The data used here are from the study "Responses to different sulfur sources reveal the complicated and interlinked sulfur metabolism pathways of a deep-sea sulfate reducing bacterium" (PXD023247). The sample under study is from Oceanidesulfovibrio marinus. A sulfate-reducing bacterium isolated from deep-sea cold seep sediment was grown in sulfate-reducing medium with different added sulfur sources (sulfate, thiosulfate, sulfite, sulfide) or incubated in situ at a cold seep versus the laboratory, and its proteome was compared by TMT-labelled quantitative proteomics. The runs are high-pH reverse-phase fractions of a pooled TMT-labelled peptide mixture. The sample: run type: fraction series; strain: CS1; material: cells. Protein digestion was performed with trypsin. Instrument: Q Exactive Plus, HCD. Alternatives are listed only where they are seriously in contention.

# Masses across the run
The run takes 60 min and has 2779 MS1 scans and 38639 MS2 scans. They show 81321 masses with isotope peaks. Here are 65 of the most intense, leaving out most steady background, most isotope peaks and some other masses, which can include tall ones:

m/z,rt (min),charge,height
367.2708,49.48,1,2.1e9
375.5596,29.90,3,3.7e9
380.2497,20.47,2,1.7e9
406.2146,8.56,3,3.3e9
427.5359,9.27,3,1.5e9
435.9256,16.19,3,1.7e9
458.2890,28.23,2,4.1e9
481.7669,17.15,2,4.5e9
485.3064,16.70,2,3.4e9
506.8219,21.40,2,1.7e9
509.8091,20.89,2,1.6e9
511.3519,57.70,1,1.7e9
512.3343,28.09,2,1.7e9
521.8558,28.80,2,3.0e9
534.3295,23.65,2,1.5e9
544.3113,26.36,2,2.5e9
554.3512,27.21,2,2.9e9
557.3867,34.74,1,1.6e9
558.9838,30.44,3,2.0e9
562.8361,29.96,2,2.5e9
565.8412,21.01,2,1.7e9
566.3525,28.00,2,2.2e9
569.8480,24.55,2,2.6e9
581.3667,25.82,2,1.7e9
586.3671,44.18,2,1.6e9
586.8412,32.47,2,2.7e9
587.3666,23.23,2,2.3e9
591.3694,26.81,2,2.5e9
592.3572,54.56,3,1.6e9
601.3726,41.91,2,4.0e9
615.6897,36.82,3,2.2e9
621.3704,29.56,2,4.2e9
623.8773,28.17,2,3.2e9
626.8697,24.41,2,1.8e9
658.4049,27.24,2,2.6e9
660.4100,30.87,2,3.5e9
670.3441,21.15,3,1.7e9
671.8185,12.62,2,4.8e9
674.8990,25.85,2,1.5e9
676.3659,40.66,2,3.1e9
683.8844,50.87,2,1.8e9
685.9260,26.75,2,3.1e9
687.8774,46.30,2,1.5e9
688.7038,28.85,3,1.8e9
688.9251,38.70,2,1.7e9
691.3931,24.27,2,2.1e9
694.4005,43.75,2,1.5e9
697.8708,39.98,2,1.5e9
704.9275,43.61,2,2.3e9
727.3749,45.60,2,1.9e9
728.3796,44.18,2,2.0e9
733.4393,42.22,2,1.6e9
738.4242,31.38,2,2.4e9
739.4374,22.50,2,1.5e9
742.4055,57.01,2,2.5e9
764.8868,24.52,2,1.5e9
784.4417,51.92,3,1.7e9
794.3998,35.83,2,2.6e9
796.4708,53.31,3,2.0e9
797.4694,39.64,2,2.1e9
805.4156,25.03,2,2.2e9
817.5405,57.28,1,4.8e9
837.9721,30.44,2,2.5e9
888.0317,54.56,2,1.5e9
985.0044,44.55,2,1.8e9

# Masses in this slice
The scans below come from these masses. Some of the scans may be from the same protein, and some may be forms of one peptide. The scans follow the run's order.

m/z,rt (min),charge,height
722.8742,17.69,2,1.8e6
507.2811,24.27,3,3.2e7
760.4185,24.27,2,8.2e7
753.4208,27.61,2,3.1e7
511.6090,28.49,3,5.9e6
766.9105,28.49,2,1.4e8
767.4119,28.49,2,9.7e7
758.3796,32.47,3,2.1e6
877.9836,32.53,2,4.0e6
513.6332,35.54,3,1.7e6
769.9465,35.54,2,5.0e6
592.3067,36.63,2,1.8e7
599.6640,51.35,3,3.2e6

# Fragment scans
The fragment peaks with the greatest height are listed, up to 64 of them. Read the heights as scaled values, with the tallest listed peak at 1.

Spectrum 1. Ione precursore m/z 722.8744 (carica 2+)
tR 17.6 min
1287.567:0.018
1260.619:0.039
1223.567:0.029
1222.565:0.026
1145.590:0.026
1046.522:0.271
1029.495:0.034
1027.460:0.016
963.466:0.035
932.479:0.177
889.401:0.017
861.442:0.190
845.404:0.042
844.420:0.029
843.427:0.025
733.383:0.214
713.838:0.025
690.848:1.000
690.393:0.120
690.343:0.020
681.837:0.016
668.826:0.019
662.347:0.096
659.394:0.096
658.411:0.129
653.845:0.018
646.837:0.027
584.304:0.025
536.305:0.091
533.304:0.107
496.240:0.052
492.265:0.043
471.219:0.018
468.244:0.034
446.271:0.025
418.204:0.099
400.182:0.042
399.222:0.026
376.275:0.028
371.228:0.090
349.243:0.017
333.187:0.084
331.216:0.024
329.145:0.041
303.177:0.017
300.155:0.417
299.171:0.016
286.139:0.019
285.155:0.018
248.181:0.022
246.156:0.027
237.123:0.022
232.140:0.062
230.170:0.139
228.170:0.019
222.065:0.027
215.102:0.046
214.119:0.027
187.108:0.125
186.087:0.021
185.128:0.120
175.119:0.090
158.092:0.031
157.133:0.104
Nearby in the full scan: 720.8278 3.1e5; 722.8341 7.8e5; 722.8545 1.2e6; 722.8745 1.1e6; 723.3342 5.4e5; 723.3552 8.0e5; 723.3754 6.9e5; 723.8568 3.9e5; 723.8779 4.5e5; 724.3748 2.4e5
Rank 1: LADVNAQAESISAR [99%]
From: P-type Zn(2+) transporter (E8L03_08685, A0ABX6NEG3)
Fragment ions: 175.119 y1, 246.156 y2, 333.187 y3, 446.271 y4, 533.304 y5, 662.347 y6, 733.383 y7, 861.442 y8, 932.479 y9, 1046.522 y10, 1145.590 y11, 1260.619 y12, 185.128 b2, 300.155 b3, 399.222 b4, 584.304 b6, 158.092 y1-NH3, 843.427 y8-H2O, 844.420 y8-NH3, 1029.495 y10-NH3, 496.240 b5-NH3, 157.133 a2, 371.228 a4, 186.087 internal-NA, 187.108 internal-DV-CO, 214.119 internal-VN, 215.102 internal-DV, 285.155 internal-VNA, 286.139 internal-ADV, 329.145 internal-DVN, 400.182 internal-ADVN

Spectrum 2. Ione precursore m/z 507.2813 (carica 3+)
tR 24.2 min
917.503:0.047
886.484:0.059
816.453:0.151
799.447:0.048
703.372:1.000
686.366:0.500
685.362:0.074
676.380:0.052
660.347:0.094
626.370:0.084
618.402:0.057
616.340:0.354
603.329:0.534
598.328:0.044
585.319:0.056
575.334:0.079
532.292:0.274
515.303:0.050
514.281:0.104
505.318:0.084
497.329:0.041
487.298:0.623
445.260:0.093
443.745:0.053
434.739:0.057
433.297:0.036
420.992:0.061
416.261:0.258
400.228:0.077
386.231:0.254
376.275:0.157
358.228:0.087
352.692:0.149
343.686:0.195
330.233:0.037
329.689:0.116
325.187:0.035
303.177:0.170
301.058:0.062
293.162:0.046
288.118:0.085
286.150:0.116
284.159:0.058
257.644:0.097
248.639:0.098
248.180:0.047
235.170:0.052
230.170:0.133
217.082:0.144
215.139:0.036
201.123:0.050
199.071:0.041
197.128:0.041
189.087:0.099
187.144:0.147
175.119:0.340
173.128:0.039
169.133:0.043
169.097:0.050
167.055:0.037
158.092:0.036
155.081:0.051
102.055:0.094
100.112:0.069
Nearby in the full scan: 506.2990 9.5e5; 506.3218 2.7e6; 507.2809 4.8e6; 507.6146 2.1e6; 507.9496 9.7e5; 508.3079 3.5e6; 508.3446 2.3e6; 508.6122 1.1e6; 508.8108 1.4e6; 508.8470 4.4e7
Rank 1: [TMT6plex]-QSSATLSEALQR [99%]
From: P-type Zn(2+) transporter (E8L03_08685, A0ABX6NEG3)
Fragment ions: 175.119 y1, 303.177 y2, 416.261 y3, 487.298 y4, 616.340 y5, 703.372 y6, 816.453 y7, 917.503 y8, 358.228 b1, 445.260 b2, 532.292 b3, 603.329 b4, 158.092 y1-NH3, 286.150 y2-NH3, 598.328 y5-H2O, 685.362 y6-H2O, 514.281 b3-H2O, 585.319 b4-H2O, 686.366 b5-H2O, 799.447 b6-H2O, 886.484 b7-H2O, 330.233 a1, 575.334 a4, 173.128 internal-LS-CO, 187.144 internal-TL-CO, 189.087 internal-SE-CO, 197.128 internal-TL-H2O, 199.071 internal-SE-H2O, 201.123 internal-LS, 215.139 internal-TL, 217.082 internal-SE, 288.118 internal-SEA, 102.055 Imm-E, 230.170 intact tag

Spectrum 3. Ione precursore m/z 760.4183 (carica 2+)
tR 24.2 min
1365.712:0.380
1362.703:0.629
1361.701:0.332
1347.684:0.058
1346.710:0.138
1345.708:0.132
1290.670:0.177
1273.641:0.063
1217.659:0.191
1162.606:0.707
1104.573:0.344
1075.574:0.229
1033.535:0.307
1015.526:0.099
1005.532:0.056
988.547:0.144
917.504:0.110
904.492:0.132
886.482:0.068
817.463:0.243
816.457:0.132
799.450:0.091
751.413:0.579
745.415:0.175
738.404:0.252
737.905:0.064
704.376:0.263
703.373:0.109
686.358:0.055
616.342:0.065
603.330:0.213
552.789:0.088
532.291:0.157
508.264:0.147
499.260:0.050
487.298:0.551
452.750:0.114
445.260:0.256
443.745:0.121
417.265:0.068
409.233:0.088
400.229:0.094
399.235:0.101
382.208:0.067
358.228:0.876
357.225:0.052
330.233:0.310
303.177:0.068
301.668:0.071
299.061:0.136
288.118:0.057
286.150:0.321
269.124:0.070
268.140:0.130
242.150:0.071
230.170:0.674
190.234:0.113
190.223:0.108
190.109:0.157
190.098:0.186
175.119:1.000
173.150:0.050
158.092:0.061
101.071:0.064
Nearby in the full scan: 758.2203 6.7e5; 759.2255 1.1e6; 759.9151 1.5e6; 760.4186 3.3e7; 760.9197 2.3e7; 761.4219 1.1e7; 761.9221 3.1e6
Same neutral mass as scan 2, at another charge and at about the same time. Recurring here: scan 2's b4, y1, y2, y4, y5, y6, y7 and y8.
Rank 1: [TMT6plex]-QSSATLSEALQR [99%]
From: P-type Zn(2+) transporter (E8L03_08685, A0ABX6NEG3)
Fragment ions: 175.119 y1, 303.177 y2, 487.298 y4, 616.342 y5, 703.373 y6, 816.457 y7, 917.504 y8, 988.547 y9, 1075.574 y10, 1162.606 y11, 358.228 b1, 445.260 b2, 532.291 b3, 603.330 b4, 704.376 b5, 817.463 b6, 904.492 b7, 1033.535 b8, 1104.573 b9, 1217.659 b10, 1345.708 b11, 158.092 y1-NH3, 286.150 y2-NH3, 399.235 y3-NH3, 799.450 b6-H2O, 886.482 b7-H2O, 1015.526 b8-H2O, 330.233 a1, 417.265 a2, 751.413 prec-H2O^2+, 242.150 internal-LQ, 288.118 internal-SEA, 101.071 Imm-Q, 230.170 intact tag, 1346.710 b11 M+1

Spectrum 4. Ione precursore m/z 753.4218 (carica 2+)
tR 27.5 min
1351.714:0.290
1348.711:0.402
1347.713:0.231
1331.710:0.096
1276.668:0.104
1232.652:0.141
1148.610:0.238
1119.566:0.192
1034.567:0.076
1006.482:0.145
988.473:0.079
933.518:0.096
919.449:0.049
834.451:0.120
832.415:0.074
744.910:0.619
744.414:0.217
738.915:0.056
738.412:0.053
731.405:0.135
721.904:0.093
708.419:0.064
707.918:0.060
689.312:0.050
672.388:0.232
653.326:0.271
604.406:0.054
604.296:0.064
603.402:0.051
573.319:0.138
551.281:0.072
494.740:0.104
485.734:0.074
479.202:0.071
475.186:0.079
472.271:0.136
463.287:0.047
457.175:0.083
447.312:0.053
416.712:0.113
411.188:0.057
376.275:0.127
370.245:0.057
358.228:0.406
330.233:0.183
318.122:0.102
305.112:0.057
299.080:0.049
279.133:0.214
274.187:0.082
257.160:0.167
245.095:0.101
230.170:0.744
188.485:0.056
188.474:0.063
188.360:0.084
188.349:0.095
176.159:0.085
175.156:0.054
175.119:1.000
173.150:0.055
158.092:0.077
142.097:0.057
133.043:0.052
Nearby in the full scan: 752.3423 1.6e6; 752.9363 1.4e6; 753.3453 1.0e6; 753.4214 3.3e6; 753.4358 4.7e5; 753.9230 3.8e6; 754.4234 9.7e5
Rank 1: [TMT6plex]-QNTVC[Carbamidomethyl]SSLIVR [99%]
From: P-type Zn(2+) transporter (E8L03_08685, A0ABX6NEG3)
Fragment ions: 175.119 y1, 274.187 y2, 834.451 y7, 933.518 y8, 1034.567 y9, 1148.610 y10, 358.228 b1, 472.271 b2, 573.319 b3, 672.388 b4, 832.415 b5, 919.449 b6, 1006.482 b7, 1119.566 b8, 1232.652 b9, 1331.710 b10, 158.092 y1-NH3, 257.160 y2-NH3, 370.245 y3-NH3, 988.473 b7-H2O, 330.233 a1, 744.414 prec-H2O^2+, 744.910 prec-NH3^2+, 133.043 Imm-C(cam), 230.170 intact tag

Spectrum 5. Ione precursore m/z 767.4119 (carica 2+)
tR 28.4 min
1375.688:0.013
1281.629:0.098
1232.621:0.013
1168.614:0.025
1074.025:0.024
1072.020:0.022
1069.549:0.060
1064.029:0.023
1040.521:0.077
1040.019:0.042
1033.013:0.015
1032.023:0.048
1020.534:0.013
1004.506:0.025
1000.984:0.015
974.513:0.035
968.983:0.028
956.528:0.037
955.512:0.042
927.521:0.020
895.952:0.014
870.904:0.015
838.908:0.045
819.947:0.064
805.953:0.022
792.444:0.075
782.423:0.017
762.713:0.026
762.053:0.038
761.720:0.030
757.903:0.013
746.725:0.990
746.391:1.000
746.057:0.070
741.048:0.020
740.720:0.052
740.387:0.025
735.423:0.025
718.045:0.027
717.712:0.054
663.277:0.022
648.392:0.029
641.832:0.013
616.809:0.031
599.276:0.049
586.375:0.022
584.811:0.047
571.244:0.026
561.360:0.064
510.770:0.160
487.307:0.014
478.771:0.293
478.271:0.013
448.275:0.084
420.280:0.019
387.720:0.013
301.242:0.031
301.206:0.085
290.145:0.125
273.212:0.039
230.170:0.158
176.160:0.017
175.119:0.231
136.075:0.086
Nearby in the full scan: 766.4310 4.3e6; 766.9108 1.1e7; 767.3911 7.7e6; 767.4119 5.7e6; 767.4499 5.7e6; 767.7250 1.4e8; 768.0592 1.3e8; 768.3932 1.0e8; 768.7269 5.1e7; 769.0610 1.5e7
Rank 1: [TMT6plex]-SAVVEELQSEGR with an M+1 precursor [25%]; or [TMT6plex]-WAQALREMSGR [10%]
From: P-type Zn(2+) transporter (E8L03_08685, A0ABX6NEG3), if the peptide is right
Fragment ions, taking the likeliest candidate: 175.119 y1, 487.307 b3, 586.375 b4, 757.903 prec-H2O^2+, 230.170 intact tag

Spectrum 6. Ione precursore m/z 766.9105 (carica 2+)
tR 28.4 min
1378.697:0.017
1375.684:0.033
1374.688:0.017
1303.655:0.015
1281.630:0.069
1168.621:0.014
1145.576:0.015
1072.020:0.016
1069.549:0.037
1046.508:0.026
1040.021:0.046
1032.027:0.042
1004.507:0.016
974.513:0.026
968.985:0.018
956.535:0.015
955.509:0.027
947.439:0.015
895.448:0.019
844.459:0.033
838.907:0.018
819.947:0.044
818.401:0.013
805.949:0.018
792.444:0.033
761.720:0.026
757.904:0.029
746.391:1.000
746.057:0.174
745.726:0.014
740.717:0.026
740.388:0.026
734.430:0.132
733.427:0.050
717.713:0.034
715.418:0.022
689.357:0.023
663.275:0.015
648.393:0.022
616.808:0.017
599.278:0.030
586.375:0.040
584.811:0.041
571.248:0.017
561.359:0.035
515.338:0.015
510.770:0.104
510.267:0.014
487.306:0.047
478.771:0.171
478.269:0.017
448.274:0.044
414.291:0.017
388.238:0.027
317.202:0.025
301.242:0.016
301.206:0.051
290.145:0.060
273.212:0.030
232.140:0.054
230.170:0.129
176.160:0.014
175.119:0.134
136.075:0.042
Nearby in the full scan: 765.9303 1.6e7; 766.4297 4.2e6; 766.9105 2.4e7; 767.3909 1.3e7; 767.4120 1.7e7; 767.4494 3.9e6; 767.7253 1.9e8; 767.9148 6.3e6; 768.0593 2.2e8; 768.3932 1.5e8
Rank 1: [TMT6plex]-SAVVEELQSEGR [90%]
From: P-type Zn(2+) transporter (E8L03_08685, A0ABX6NEG3)
Fragment ions: 175.119 y1, 232.140 y2, 689.357 y6, 818.401 y7, 947.439 y8, 1046.508 y9, 1145.576 y10, 317.202 b1, 388.238 b2, 487.306 b3, 586.375 b4, 715.418 b5, 844.459 b6, 757.904 prec-H2O^2+, 230.170 intact tag
Likely also present: [TMT6plex]-AFISSGYNPDK[TMT6plex]PM[Oxidation]EDR, charge 3, m/z 767.73; its peaks: 290.145 y2, 448.274 b2, 561.359 b3, 648.393 b4, 663.275 y5, 792.444 b6, 955.509 b7, 1069.549 b8, 1281.630 b10

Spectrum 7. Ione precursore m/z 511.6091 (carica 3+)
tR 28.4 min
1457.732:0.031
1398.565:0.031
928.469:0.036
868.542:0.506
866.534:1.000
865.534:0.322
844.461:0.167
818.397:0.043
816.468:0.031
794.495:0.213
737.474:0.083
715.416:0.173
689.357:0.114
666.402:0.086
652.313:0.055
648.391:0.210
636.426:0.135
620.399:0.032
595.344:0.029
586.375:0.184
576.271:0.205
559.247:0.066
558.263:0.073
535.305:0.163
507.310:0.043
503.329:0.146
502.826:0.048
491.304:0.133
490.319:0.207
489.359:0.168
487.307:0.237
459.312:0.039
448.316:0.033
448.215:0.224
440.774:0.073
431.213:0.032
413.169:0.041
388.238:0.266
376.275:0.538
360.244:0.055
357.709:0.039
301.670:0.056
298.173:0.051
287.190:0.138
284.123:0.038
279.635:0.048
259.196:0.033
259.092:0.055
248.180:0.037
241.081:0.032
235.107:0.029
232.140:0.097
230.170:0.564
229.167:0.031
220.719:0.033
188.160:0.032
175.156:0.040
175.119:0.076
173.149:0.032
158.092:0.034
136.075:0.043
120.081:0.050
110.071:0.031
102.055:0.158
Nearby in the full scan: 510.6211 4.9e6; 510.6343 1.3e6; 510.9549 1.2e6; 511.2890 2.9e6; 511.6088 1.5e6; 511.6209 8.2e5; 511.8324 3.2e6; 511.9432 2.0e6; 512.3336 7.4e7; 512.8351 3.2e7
Same neutral mass as scan 6, at another charge and at about the same time. Shared peaks include scan 6's b3, b4, b5, b6, y1, y2, y6 and y7.
Rank 1: [TMT6plex]-SAVVEELQSEGR [99%]
From: P-type Zn(2+) transporter (E8L03_08685, A0ABX6NEG3)
Fragment ions: 175.119 y1, 232.140 y2, 448.215 y4, 576.271 y5, 689.357 y6, 818.397 y7, 388.238 b2, 487.307 b3, 586.375 b4, 715.416 b5, 844.461 b6, 158.092 y1-NH3, 558.263 y5-H2O, 559.247 y5-NH3, 279.635 y5-H2O^2+, 360.244 a2, 459.312 a3, 816.468 a6, 102.055 Imm-E, 230.170 intact tag

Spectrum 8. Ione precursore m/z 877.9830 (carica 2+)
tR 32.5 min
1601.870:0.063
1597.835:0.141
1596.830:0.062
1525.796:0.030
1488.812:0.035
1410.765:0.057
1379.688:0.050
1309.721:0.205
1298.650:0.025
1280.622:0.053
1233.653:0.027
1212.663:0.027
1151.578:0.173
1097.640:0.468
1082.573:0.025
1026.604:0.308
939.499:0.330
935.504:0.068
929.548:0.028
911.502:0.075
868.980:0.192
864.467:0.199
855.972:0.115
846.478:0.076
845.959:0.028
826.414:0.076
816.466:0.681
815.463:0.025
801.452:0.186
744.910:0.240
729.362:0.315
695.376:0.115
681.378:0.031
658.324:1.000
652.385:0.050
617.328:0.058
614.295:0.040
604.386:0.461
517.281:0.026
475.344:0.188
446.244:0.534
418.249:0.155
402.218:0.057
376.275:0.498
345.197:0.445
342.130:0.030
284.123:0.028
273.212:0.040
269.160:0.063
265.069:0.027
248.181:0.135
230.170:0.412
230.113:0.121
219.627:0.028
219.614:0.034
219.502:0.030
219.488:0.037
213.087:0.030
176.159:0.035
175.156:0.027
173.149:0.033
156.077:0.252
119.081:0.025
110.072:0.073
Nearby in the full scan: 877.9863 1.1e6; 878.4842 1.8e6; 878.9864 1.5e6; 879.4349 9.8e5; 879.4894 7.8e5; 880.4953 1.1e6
Rank 1: [TMT6plex]-DTPDAPIPDEVK[TMT6plex] [99%]
From: Glycosyl transferase family 1 (E8L03_20715, A0ABX6NM32)
Fragment ions: 376.275 y1, 475.344 y2, 604.386 y3, 816.466 y5, 929.548 y6, 1026.604 y7, 1097.640 y8, 1212.663 y9, 1309.721 y10, 1410.765 y11, 345.197 b1, 446.244 b2, 658.324 b4, 729.362 b5, 826.414 b6, 939.499 b7, 1151.578 b9, 1280.622 b10, 1379.688 b11, 418.249 a2, 911.502 a7, 868.980 prec-H2O^2+, 213.087 internal-PD, 284.123 internal-PDA, 342.130 internal-PDE, 230.170 intact tag

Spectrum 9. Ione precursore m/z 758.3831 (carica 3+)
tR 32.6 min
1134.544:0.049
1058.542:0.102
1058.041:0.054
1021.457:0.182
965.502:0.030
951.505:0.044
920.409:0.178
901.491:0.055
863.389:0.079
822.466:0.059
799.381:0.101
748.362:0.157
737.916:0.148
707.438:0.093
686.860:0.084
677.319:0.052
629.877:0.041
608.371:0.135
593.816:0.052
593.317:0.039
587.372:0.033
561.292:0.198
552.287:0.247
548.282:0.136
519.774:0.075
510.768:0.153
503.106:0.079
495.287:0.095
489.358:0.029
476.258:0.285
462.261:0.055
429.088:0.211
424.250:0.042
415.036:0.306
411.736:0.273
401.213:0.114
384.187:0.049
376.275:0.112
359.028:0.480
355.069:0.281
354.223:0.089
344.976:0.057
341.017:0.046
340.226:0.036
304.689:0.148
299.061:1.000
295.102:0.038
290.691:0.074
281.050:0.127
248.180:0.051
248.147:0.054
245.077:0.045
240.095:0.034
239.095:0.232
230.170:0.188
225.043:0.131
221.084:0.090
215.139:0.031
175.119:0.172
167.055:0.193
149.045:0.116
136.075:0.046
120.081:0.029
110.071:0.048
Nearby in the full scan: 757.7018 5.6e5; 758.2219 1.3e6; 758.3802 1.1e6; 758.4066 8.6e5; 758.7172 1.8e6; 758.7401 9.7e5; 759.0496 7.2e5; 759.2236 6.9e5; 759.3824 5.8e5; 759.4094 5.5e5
Rank 1: [TMT6plex]-GHALVDESTLTGN[Deamidated]AEFPER [99%]
From: P-type Zn(2+) transporter (E8L03_08685, A0ABX6NEG3)
Fragment ions: 175.119 y1, 401.213 y3, 548.282 y4, 677.319 y5, 748.362 y6, 863.389 y7, 920.409 y8, 1021.457 y9, 1134.544 y10, 424.250 b2, 495.287 b3, 248.147 b3^2+, 608.371 b4, 304.689 b4^2+, 707.438 b5, 354.223 b5^2+, 822.466 b6, 411.736 b6^2+, 951.505 b7, 476.258 b7^2+, 519.774 b8^2+, 384.187 y3-NH3, 510.768 b8-H2O^2+, 561.292 b9-H2O^2+, 110.071 Imm-H, 120.081 Imm-F, 230.170 intact tag

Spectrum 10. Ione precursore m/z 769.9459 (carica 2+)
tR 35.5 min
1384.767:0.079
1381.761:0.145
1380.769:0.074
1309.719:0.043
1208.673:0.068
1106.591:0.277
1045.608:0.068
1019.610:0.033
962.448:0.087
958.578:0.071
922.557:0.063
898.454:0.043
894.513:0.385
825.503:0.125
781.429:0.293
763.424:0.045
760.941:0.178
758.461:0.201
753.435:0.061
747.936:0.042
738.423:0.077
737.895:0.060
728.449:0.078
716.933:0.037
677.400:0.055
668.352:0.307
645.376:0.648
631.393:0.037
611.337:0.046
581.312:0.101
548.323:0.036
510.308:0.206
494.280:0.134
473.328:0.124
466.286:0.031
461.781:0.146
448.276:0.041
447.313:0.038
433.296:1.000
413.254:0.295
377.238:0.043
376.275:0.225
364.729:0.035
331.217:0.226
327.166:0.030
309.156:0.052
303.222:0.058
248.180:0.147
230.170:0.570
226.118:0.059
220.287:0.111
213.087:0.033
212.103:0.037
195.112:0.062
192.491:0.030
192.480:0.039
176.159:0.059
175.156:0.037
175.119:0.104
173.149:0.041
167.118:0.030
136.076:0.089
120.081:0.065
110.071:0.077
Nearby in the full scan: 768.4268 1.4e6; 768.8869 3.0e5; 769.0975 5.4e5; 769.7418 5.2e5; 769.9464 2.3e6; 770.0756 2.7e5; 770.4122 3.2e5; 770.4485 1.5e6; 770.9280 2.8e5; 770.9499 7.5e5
Rank 1: [TMT6plex]-TYSSILPDGK[TMT6plex] [99%]
From: P-type Zn(2+) transporter (E8L03_08685, A0ABX6NEG3)
Fragment ions: 376.275 y1, 433.296 y2, 548.323 y3, 645.376 y4, 758.461 y5, 958.578 y7, 1045.608 y8, 1208.673 y9, 331.217 b1, 494.280 b2, 581.312 b3, 781.429 b5, 894.513 b6, 1106.591 b8, 763.424 b5-H2O, 303.222 a1, 466.286 a2, 753.435 a5, 760.941 prec-H2O^2+, 213.087 internal-PD, 136.076 Imm-Y, 230.170 intact tag

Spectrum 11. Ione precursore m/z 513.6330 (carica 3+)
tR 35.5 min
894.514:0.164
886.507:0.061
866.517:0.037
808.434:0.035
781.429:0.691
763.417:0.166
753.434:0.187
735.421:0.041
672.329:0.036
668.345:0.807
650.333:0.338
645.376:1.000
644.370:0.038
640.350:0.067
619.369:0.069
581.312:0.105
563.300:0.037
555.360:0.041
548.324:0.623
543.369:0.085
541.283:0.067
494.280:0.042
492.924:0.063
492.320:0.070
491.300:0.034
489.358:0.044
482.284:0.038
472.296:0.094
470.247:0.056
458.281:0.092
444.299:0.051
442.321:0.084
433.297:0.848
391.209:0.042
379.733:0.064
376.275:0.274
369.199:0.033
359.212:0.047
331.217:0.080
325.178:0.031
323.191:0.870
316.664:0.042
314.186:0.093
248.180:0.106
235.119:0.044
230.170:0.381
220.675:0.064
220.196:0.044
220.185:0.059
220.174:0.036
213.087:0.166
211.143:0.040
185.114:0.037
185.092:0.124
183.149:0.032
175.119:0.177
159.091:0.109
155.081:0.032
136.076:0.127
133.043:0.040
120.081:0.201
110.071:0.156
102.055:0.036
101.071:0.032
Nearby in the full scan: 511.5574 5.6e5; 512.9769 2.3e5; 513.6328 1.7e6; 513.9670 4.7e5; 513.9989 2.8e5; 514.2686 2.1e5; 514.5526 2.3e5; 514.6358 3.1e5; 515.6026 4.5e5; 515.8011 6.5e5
The same neutral mass as scan 10, at another charge and at about the same time. Recurring here: scan 10's b2, b3, b5, b6, y1, y2, y3 and y4.
Rank 1: [TMT6plex]-TYSSILPDGK[TMT6plex] [99%]
From: P-type Zn(2+) transporter (E8L03_08685, A0ABX6NEG3)
Fragment ions: 376.275 y1, 433.297 y2, 548.324 y3, 645.376 y4, 323.191 y4^2+, 379.733 y5^2+, 331.217 b1, 494.280 b2, 581.312 b3, 668.345 b4, 781.429 b5, 894.514 b6, 314.186 y4-H2O^2+, 563.300 b3-H2O, 650.333 b4-H2O, 763.417 b5-H2O, 640.350 a4, 753.434 a5, 866.517 a6, 183.149 internal-LP-CO, 185.092 internal-PD-CO, 211.143 internal-LP, 213.087 internal-PD, 136.076 Imm-Y, 230.170 intact tag

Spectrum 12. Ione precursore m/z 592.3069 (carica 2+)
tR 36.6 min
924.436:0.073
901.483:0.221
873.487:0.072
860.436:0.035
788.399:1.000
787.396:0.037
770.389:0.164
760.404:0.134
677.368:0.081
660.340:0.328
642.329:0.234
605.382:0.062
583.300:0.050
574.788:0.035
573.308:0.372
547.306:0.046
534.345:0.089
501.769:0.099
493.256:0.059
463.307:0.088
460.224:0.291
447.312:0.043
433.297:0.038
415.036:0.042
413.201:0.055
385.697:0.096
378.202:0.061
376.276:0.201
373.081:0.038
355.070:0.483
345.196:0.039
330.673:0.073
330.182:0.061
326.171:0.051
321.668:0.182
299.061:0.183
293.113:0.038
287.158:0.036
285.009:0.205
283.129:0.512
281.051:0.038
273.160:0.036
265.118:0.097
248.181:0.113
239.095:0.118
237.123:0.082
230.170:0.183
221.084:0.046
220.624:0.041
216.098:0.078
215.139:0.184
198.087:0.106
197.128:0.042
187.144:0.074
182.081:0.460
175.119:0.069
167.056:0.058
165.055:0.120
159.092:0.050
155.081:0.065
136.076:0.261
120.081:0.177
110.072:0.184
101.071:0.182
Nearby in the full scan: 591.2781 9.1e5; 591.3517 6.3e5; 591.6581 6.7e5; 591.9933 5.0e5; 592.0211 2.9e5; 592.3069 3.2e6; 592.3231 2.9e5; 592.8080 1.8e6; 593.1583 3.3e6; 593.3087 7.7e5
Rank 1: [TMT6plex]-DDLSQLTY [99%]
From: P-type Zn(2+) transporter (E8L03_08685, A0ABX6NEG3)
Fragment ions: 182.081 y1, 283.129 y2, 345.196 b1, 460.224 b2, 573.308 b3, 660.340 b4, 788.399 b5, 901.483 b6, 265.118 y2-H2O, 378.202 y3-H2O, 642.329 b4-H2O, 770.389 b5-H2O, 760.404 a5, 873.487 a6, 583.300 prec-H2O^2+, 187.144 internal-LT-CO, 197.128 internal-LT-H2O, 198.087 internal-SQ-H2O, 215.139 internal-LT, 216.098 internal-SQ, 101.071 Imm-Q, 136.076 Imm-Y, 230.170 intact tag

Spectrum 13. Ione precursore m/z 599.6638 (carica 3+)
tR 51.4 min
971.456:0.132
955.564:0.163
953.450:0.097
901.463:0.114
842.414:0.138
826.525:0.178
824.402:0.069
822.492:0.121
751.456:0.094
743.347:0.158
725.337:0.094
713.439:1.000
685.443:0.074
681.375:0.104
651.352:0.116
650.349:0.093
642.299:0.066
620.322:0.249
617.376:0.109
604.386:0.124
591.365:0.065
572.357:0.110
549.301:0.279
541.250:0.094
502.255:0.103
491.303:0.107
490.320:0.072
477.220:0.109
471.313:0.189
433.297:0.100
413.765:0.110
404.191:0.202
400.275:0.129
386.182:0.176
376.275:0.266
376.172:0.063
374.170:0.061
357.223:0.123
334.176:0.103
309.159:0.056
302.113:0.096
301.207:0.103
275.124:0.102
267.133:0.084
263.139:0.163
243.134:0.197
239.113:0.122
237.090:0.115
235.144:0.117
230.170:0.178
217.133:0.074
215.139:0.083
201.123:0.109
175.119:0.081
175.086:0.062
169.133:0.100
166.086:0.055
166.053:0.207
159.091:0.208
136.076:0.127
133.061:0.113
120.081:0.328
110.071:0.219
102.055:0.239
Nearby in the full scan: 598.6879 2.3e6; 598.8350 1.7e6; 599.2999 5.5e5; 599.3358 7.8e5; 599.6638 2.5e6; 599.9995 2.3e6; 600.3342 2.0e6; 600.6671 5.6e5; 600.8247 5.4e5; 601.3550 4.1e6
Rank 1: [TMT6plex]-AVAEILEVTTHHTF [99%]
From: P-type Zn(2+) transporter (E8L03_08685, A0ABX6NEG3)
Fragment ions: 166.086 y1, 267.133 y2, 404.191 y3, 541.250 y4, 642.299 y5, 743.347 y6, 842.414 y7, 971.456 y8, 301.207 b1, 400.275 b2, 471.313 b3, 713.439 b5, 826.525 b6, 955.564 b7, 386.182 y3-H2O, 725.337 y6-H2O, 824.402 y7-H2O, 953.450 y8-H2O, 685.443 a5, 201.123 internal-VT, 215.139 internal-EI-CO, 239.113 internal-TH, 243.134 internal-EI, 275.124 internal-HH, 376.172 internal-THH, 477.220 internal-TTHH, 102.055 Imm-E, 110.071 Imm-H, 120.081 Imm-F, 230.170 intact tag

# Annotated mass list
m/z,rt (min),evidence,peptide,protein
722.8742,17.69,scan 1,LADVNAQAESISAR,P-type Zn(2+) transporter (A0ABX6NEG3)
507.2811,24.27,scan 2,[TMT6plex]-QSSATLSEALQR,P-type Zn(2+) transporter (A0ABX6NEG3)
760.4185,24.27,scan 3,[TMT6plex]-QSSATLSEALQR,P-type Zn(2+) transporter (A0ABX6NEG3)
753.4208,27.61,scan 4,[TMT6plex]-QNTVC[Carbamidomethyl]SSLIVR,P-type Zn(2+) transporter (A0ABX6NEG3)
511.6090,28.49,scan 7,[TMT6plex]-SAVVEELQSEGR,P-type Zn(2+) transporter (A0ABX6NEG3)
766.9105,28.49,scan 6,[TMT6plex]-SAVVEELQSEGR,P-type Zn(2+) transporter (A0ABX6NEG3)
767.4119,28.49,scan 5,[TMT6plex]-SAVVEELQSEGR with an M+1 precursor (only a guess),"P-type Zn(2+) transporter (A0ABX6NEG3), if the peptide is right"
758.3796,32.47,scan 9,[TMT6plex]-GHALVDESTLTGN[Deamidated]AEFPER,P-type Zn(2+) transporter (A0ABX6NEG3)
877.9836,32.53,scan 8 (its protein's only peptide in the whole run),[TMT6plex]-DTPDAPIPDEVK[TMT6plex],Glycosyl transferase family 1 (A0ABX6NM32) (rests on one peptide)
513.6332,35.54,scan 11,[TMT6plex]-TYSSILPDGK[TMT6plex],P-type Zn(2+) transporter (A0ABX6NEG3)
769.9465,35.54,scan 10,[TMT6plex]-TYSSILPDGK[TMT6plex],P-type Zn(2+) transporter (A0ABX6NEG3)
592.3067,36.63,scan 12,[TMT6plex]-DDLSQLTY,P-type Zn(2+) transporter (A0ABX6NEG3)
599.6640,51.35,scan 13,[TMT6plex]-AVAEILEVTTHHTF,P-type Zn(2+) transporter (A0ABX6NEG3)

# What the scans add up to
- Scans 1, 2, 3, 4, 6, 7, 9, 10, 11, 12 and 13: 8 peptides of P-type Zn(2+) transporter (E8L03_08685, A0ABX6NEG3). These scans cover residues 28-39, 48-58, 219-232, 270-288, 514-527, 591-612 and 655-662 of its 730 residues. Scan 5 may belong here too.